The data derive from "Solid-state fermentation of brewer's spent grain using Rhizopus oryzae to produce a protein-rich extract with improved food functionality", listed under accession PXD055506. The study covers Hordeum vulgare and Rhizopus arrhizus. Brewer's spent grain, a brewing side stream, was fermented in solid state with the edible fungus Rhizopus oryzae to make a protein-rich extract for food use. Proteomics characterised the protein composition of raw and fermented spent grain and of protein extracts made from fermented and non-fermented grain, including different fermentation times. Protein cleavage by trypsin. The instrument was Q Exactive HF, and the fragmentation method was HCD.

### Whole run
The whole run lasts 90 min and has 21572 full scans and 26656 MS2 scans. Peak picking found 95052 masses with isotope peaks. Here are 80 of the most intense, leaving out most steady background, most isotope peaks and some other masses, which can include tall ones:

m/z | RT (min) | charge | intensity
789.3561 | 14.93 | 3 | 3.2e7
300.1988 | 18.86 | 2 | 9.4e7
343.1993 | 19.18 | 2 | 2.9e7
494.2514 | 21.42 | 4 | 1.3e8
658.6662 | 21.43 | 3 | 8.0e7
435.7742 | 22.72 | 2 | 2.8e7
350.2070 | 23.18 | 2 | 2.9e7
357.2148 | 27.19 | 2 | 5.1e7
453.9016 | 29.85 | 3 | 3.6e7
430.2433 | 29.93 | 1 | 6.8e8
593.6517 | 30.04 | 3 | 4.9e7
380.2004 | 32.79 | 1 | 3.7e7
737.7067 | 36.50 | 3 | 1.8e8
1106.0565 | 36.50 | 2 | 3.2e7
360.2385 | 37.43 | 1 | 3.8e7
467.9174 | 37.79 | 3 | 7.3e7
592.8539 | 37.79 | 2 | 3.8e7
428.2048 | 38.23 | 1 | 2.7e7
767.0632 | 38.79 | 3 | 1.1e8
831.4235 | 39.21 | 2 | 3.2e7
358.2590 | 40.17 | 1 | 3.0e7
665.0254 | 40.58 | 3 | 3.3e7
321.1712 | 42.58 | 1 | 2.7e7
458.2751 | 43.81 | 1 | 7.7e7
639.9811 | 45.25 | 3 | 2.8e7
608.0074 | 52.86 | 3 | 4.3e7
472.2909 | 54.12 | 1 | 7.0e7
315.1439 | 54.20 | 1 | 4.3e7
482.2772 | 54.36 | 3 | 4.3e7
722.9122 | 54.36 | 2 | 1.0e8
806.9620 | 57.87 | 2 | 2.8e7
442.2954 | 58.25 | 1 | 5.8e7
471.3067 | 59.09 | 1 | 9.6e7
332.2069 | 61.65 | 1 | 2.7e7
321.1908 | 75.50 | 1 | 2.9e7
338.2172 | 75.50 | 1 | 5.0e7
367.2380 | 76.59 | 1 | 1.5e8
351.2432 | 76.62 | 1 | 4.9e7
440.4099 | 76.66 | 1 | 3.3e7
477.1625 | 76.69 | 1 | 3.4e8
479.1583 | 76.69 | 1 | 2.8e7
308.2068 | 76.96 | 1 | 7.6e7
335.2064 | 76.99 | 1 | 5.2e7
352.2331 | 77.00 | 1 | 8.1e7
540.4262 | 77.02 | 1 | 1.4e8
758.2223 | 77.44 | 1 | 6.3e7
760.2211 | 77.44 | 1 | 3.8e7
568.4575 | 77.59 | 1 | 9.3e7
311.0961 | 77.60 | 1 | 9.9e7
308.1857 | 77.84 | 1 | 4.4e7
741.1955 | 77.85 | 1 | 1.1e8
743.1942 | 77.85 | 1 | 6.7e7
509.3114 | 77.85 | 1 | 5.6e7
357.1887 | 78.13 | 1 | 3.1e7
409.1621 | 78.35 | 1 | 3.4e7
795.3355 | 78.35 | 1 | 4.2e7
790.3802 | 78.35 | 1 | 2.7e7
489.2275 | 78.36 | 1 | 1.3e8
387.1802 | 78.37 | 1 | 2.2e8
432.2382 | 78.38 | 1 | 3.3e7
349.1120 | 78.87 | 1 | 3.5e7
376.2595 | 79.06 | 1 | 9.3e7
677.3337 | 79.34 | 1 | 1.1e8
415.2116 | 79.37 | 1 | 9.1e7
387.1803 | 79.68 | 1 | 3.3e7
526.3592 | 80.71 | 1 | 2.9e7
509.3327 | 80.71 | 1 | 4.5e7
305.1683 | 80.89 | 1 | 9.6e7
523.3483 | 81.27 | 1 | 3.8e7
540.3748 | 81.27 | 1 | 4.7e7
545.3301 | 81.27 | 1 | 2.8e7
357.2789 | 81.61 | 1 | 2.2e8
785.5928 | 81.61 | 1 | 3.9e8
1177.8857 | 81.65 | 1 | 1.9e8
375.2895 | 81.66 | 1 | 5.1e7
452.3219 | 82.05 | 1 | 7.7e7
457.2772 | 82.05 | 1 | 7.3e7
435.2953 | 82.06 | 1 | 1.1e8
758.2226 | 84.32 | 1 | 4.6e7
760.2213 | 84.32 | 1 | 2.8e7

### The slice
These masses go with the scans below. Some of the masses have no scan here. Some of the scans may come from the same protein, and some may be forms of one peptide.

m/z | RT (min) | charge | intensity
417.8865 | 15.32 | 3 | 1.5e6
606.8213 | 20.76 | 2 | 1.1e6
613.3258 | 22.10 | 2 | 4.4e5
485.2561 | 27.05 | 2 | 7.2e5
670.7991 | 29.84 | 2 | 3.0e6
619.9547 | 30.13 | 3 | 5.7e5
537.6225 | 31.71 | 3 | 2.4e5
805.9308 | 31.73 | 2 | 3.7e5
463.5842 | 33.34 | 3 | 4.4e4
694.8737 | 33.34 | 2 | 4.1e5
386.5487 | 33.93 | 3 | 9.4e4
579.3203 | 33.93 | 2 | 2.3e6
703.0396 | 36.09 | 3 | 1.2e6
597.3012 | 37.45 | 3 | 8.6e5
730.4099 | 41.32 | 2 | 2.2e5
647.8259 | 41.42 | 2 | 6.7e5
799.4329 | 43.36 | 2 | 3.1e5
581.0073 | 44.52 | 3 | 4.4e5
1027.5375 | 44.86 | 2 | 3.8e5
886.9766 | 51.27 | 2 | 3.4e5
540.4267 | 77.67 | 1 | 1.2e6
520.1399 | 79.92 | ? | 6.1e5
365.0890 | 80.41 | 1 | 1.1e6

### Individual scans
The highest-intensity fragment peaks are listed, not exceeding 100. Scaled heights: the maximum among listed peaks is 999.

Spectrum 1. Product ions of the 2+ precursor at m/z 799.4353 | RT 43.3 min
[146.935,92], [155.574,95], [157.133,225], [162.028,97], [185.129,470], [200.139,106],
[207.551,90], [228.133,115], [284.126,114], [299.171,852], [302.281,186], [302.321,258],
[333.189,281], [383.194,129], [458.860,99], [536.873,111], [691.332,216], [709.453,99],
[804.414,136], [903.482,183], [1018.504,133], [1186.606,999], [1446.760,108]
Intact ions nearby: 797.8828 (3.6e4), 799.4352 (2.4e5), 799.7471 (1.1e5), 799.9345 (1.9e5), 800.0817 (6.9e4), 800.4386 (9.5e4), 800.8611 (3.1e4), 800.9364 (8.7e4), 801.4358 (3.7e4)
Annotated peaks:
ion	m/z
y3 +GTR	333.19
y7	691.33
y8 +L	804.41
y9 +V	903.48
y10 +D	1018.50
y12 +PA	1186.61
b2 +AL	185.13
b3 +N	299.17
a2	157.13
internal-LN-28	200.14
internal-LN	228.13
Proposed sequence: ALNLPADVLATADGTR, firm, 99%

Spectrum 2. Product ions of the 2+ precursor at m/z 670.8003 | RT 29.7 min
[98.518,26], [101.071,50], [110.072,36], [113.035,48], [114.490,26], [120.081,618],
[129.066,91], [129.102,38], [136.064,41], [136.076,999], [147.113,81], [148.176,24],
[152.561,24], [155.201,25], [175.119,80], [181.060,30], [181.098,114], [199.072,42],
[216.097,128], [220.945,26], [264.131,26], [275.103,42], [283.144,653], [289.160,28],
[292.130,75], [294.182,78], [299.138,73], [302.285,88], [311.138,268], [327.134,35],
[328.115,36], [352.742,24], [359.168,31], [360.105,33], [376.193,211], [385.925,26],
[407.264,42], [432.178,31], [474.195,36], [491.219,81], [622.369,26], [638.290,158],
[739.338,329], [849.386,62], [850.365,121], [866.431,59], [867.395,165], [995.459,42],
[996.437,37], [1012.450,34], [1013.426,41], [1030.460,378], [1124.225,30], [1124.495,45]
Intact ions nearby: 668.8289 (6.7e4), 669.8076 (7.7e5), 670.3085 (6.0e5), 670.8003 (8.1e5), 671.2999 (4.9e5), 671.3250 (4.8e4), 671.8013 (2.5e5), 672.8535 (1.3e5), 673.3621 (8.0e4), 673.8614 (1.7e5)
Annotated peaks:
ion	m/z
y1 +R	175.12
y2 +N	289.16
y3 +S	376.19
y4 +D	491.22
y5 +F	638.29
y6 +T	739.34
y7 +Q	867.40
y8 +Y	1030.46
b2 +FY	311.14
b3 +Y	474.20
b6 +QTF	850.37
y3-17	359.17
y7-18	849.39
y8-18	1012.45
y8-17	1013.43
a2	283.14
internal-YQ	292.13
internal-YY-28	299.14
internal-YY	327.13
Imm-Q	101.07
Imm-F	120.08
Imm-Y	136.08
Proposed sequence: FYYQTFDSNR, firm, 99%

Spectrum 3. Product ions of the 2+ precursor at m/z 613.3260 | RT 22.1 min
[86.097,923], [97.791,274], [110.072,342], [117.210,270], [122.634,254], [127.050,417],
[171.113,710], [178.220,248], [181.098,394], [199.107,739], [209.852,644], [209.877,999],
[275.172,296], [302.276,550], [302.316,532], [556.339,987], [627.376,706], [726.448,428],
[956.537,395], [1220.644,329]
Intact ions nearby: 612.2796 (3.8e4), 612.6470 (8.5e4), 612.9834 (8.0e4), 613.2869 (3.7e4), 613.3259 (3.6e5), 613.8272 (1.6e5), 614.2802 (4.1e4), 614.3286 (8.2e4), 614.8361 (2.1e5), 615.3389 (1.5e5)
Annotated peaks:
ion	m/z
y2 +QK	275.17
y5 +PAL	556.34
y6 +A	627.38
y7 +V	726.45
y9 +TE	956.54
Imm-L/I	86.10
Proposed sequence: GDPTEVAPALQK, good, 90%

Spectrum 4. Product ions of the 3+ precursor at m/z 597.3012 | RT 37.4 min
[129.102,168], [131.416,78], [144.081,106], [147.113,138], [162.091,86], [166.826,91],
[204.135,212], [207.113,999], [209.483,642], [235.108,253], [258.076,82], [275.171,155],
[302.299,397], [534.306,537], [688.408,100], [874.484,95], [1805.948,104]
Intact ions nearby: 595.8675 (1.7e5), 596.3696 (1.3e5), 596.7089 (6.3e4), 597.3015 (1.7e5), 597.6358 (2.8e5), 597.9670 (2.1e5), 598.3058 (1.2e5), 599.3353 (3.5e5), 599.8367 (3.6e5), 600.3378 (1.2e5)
Annotated peaks:
ion	m/z
y1 +K	147.11
y2 +G	204.14
y3 +A	275.17
y8	688.41
y9 +W	874.48
b2 +SF	235.11
y1-18	129.10
a2	207.11
Proposed sequence: SFLDATGSHWATGALAGK, good, 90%

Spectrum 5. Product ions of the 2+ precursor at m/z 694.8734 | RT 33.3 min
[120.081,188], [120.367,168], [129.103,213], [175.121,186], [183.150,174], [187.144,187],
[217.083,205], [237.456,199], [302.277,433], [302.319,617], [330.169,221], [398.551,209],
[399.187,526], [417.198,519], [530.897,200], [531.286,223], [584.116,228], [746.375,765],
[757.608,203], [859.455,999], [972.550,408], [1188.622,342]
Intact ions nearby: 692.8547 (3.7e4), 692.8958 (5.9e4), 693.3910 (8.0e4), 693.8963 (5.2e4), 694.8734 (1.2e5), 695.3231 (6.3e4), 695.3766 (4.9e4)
Annotated peaks:
ion	m/z
y1 +R	175.12
y4 +LNE	531.29
y6 +SQ	746.38
y7 +I	859.46
y8 +I	972.55
y10 +DT	1188.62
b4	417.20
b4-18	399.19
internal-DT	217.08
Proposed sequence: ISDTIISQLNER, firm, 99%

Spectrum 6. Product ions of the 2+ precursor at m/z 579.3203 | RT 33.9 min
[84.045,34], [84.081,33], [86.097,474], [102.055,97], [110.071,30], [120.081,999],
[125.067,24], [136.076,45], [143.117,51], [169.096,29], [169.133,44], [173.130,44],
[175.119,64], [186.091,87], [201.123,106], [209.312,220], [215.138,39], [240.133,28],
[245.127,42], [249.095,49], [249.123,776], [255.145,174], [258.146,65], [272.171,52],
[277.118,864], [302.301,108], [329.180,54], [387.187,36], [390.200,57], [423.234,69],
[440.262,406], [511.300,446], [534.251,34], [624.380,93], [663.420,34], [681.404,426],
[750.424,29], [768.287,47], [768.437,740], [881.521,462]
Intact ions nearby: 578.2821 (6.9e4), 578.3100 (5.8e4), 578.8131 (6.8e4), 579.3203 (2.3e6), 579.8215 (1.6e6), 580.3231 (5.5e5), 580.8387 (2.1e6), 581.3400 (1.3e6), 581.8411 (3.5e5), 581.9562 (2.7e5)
Annotated peaks:
ion	m/z
y1 +R	175.12
y2 +P	272.17
y4 +PA	440.26
y5 +A	511.30
y6 +I	624.38
y7 +G	681.40
y8 +S	768.44
y9 +L	881.52
b2 +FE	277.12
b3 +L	390.20
b5 +SG	534.25
y2-17	255.15
y4-17	423.23
y8-18	750.42
a2	249.12
internal-AP	169.10
internal-LS-28	173.13
internal-LS	201.12
internal-APA	240.13
internal-LSG	258.15
internal-SGIA	329.18
internal-ELSG	387.19
Imm-E-18	84.05
Imm-L/I	86.10
Imm-E	102.06
Imm-F	120.08
Proposed sequence: FELSGIAPAPR, firm, 99%

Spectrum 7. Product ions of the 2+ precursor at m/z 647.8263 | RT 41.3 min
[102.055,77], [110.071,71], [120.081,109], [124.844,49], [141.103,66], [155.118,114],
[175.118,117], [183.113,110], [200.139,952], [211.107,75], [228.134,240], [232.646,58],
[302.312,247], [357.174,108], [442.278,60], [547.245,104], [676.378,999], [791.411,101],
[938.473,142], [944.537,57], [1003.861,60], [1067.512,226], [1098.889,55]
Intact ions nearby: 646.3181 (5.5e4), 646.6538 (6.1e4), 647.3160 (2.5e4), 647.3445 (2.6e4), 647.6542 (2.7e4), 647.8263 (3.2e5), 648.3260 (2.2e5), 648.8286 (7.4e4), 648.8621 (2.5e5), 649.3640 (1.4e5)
Annotated peaks:
ion	m/z
y1 +R	175.12
y6	676.38
y7 +D	791.41
y8 +F	938.47
y9 +E	1067.51
b2 +NI	228.13
b3 +E	357.17
b2-17	211.11
a2	200.14
Imm-E	102.06
Imm-F	120.08
Proposed sequence: NIEFDPGFISR, firm, 99%

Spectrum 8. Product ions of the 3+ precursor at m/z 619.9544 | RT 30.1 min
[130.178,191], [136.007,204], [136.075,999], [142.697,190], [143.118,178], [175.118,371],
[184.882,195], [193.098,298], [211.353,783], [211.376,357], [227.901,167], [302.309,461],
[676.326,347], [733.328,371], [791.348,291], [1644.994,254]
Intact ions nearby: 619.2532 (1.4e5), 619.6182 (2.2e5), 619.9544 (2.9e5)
Annotated peaks:
ion	m/z
y1 +R	175.12
y6	676.33
y7 +D	791.35
b6	733.33
Imm-Y	136.08
Proposed sequence: FHYGEVLGYDTSSPER isolated at M+1, good, 90%

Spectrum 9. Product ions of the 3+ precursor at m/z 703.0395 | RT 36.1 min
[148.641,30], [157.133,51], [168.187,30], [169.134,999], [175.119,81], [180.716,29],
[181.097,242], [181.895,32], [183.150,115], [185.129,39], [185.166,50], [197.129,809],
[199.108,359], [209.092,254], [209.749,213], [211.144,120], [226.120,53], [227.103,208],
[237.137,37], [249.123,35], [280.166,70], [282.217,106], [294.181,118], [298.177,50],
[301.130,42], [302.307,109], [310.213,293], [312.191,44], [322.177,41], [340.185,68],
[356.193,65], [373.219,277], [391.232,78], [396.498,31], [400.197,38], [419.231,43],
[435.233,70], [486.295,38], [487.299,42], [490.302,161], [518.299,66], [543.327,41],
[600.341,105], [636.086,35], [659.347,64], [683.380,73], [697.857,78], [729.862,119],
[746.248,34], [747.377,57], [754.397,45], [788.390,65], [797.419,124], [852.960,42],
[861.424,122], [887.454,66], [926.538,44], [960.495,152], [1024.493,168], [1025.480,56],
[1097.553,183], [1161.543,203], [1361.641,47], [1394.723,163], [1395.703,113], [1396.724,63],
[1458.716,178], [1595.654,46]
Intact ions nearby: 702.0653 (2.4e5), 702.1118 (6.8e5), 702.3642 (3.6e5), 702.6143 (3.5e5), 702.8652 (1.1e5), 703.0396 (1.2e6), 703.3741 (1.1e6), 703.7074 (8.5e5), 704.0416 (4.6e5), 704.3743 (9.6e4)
Annotated peaks:
ion	m/z
y1 +R	175.12
y3 +PT	373.22
y4 +I	486.30
y5 +G	543.33
y6 +G	600.34
y7 +M[Oxidation]	747.38
y8 +N	861.42
y9 +Y	1024.49
y10 +H	1161.54
y12 +TV	1361.64
y13 +P	1458.72
y13^2	729.86
b2 +EP	227.10
b3 +I	340.19
b13^2	754.40
y3-17	356.19
y7-64	683.38
y9-64	960.50
y10-64	1097.55
y13-64	1394.72
b2-18	209.09
b3-18	322.18
b4-18	419.23
b5-18	518.30
a2	199.11
a3	312.19
internal-PTV-18	280.17
internal-PTV	298.18
internal-IPV	310.21
internal-VHY	400.20
internal-PTVH	435.23
Proposed sequence: EPIPVLPTVHYNM[Oxidation]GGIPTR, firm, 99%

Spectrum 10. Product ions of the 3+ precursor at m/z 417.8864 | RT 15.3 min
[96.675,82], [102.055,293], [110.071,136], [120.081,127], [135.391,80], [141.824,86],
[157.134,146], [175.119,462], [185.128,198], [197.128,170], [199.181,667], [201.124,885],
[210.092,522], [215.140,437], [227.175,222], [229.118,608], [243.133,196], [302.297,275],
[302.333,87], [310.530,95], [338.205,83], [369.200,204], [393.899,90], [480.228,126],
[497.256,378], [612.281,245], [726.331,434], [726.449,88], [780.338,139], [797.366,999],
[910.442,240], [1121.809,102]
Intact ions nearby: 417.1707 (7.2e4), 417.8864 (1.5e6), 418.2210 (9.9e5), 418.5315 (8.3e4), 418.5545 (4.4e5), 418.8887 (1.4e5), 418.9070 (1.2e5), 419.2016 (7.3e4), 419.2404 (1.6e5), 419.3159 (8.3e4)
Annotated peaks:
ion	m/z
y1 +R	175.12
y3 +GH	369.20
y4 +Q	497.26
y5 +D	612.28
y6 +N	726.33
y7 +A	797.37
y8 +I	910.44
b2 +VE	229.12
y4-17	480.23
y7-17	780.34
a2	201.12
internal-IA-28	157.13
internal-IA	185.13
internal-II-28	199.18
internal-EI-28	215.14
internal-II	227.18
internal-EI	243.13
Imm-E	102.06
Imm-H	110.07
Proposed sequence: VEIIANDQGHR, firm, 99%

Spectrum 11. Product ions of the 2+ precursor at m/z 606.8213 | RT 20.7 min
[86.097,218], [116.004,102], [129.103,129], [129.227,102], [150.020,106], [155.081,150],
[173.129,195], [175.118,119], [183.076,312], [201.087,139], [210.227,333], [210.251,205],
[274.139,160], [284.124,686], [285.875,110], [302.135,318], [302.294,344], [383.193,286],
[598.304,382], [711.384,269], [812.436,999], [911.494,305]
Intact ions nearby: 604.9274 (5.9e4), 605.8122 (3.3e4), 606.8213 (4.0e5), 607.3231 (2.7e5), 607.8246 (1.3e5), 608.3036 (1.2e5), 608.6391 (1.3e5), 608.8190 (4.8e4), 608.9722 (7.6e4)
Annotated peaks:
ion	m/z
y1 +R	175.12
y5	598.30
y6 +L	711.38
y7 +T	812.44
y8 +V	911.49
b2 +[Acetyl]-SA	201.09
b3 +T	302.14
b2-18	183.08
b3-18	284.12
b4-18	383.19
a3	274.14
Imm-L/I	86.10
Proposed sequence: [Acetyl]-SATVTLTQGHR, firm, 99%

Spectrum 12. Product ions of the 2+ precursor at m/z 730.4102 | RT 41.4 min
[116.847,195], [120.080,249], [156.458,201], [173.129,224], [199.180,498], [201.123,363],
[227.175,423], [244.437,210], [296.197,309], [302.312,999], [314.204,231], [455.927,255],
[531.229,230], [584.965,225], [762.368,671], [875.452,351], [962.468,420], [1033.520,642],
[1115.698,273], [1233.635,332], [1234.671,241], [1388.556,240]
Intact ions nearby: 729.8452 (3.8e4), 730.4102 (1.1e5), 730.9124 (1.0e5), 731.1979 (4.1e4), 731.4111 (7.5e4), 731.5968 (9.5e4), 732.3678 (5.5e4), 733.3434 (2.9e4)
Annotated peaks:
ion	m/z
y7	762.37
y8 +L	875.45
y10 +AS	1033.52
y12 +SL	1233.64
b2 +LL	227.18
b3 +S	314.20
b3-18	296.20
a2	199.18
internal-LS-28	173.13
internal-LS	201.12
Proposed sequence: LLSLASLGSENLSR, good, 90%

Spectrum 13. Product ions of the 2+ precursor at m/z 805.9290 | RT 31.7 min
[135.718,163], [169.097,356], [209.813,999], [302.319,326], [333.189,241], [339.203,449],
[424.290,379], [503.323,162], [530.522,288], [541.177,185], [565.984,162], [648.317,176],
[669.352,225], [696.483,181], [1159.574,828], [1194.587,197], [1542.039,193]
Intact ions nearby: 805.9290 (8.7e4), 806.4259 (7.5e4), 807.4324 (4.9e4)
Annotated peaks:
ion	m/z
y3 +GTR	333.19
y12	1159.57
b2 +PA	169.10
b4 +LG	339.20
Proposed sequence: PALGLPANVSATADGTR, good, 90%

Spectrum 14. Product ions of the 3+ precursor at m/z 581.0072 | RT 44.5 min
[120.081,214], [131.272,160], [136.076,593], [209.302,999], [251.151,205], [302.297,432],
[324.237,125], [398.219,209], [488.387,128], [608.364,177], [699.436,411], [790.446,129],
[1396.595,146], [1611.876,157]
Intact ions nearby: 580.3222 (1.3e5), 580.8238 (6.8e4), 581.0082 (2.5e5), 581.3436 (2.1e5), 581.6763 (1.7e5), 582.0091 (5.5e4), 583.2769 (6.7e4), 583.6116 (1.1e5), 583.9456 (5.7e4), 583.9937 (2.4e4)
Annotated peaks:
ion	m/z
y7	699.44
b2 +IH	251.15
b3 +F	398.22
b5 +PL	608.36
b7-18	790.45
Imm-F	120.08
Imm-Y	136.08
Proposed sequence: IHFPLVTYAPIISAAK, good, 90%

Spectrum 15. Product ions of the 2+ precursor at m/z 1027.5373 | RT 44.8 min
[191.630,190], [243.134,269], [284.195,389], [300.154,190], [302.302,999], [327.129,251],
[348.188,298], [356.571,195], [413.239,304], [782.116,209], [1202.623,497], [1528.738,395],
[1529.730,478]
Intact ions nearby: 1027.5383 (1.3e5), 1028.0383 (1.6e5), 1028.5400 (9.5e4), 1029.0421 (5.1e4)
Annotated peaks:
ion	m/z
y4	348.19
y12	1202.62
y15 +PND	1528.74
b3 +VAI	284.20
internal-PND	327.13
internal-EIIG	413.24
y15 M+1	1529.73
Proposed sequence: VAILEPNDPSDVTEIIGSGK, tentative, 60%

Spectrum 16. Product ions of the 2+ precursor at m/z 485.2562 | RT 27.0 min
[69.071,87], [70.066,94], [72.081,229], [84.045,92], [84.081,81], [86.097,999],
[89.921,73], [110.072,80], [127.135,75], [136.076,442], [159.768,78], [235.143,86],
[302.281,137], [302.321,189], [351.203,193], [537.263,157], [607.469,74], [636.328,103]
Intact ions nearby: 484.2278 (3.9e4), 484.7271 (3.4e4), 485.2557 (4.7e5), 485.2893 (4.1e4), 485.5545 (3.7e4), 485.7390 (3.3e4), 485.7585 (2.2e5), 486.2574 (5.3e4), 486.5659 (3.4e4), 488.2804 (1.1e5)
Annotated peaks:
ion	m/z
y3 +FGK	351.20
y5 +GE	537.26
y6 +V	636.33
Imm-V	72.08
Imm-E-18	84.05
Imm-K-17	84.08
Imm-L/I	86.10
Imm-Y	136.08
Proposed sequence: IGYVGEFGK, good, 90%

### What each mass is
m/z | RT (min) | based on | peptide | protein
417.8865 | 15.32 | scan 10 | VEIIANDQGHR | non-chaperonin molecular chaperone ATPase (A0A9P7CB30)
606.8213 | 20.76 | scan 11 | [Acetyl]-SATVTLTQGHR | cysteine-dependent adenosine diphosphate thiazole synthase (A0A9P7CFZ1)
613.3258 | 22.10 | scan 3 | GDPTEVAPALQK | RPEL repeat protein (A0A9P7BP99)
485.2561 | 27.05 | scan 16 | IGYVGEFGK | 4-amino-5-hydroxymethyl-2-methylpyrimidine phosphate synthase (A0A9P6Y5Z5)
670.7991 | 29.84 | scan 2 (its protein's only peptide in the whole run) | FYYQTFDSNR | Nuclear transport factor 2 (A0A9P6YAM2) (rests on one peptide)
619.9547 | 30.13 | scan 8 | FHYGEVLGYDTSSPER isolated at M+1 | tripeptidyl-peptidase II (A0A9P6YIS4)
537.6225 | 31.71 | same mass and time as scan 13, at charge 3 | PALGLPANVSATADGTR | a variant or close relative of Small ribosomal subunit protein uS7 domain-containing protein (A0A9P6YAX7)
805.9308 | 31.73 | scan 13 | PALGLPANVSATADGTR | a variant or close relative of Small ribosomal subunit protein uS7 domain-containing protein (A0A9P6YAX7)
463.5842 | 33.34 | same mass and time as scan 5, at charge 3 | ISDTIISQLNER | tripeptidyl-peptidase II (A0A9P6YIS4)
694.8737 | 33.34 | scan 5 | ISDTIISQLNER | tripeptidyl-peptidase II (A0A9P6YIS4)
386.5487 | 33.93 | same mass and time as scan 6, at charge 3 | FELSGIAPAPR | non-chaperonin molecular chaperone ATPase (A0A9P7CB30)
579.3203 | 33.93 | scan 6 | FELSGIAPAPR | non-chaperonin molecular chaperone ATPase (A0A9P7CB30)
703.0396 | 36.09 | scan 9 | EPIPVLPTVHYNM[Oxidation]GGIPTR | Succinate dehydrogenase [ubiquinone] flavoprotein subunit, mitochondrial (A0A9P6XI50)
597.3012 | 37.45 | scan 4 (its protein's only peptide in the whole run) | SFLDATGSHWATGALAGK | Flavodoxin-like domain-containing protein (A0A9P6XLB9) (rests on one peptide)
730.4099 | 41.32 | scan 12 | LLSLASLGSENLSR | Eukaryotic translation initiation factor 3 subunit M (A0A9P6YCC7)
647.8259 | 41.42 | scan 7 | NIEFDPGFISR | tripeptidyl-peptidase II (A0A9P6YIS4)
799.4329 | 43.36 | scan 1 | ALNLPADVLATADGTR | Small ribosomal subunit protein uS7 domain-containing protein (A0A9P6YAX7)
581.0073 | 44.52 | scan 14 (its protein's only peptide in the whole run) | IHFPLVTYAPIISAAK | Tubulin alpha chain (A0A9P7BWY2) (rests on one peptide)
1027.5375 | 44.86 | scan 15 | VAILEPNDPSDVTEIIGSGK (uncertain) | 4-amino-5-hydroxymethyl-2-methylpyrimidine phosphate synthase (A0A9P6Y5Z5), if the peptide is right
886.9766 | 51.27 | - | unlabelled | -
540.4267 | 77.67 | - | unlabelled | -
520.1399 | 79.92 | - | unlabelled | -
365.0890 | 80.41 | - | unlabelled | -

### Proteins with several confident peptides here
- Scans 1 and 13: 2 peptides of Small ribosomal subunit protein uS7 domain-containing protein (G6F51_006464, A0A9P6YAX7) or of its close relatives.
- Scans 5, 7 and 8: 3 peptides of tripeptidyl-peptidase II (G6F51_003006, A0A9P6YIS4). These scans cover residues 606-621, 646-656 and 1104-1115 of its 1269 residues.
- Scans 6 and 10: 2 peptides of non-chaperonin molecular chaperone ATPase (G6F51_005698, A0A9P7CB30). These scans cover residues 56-66 and 487-497 of its 1114 residues.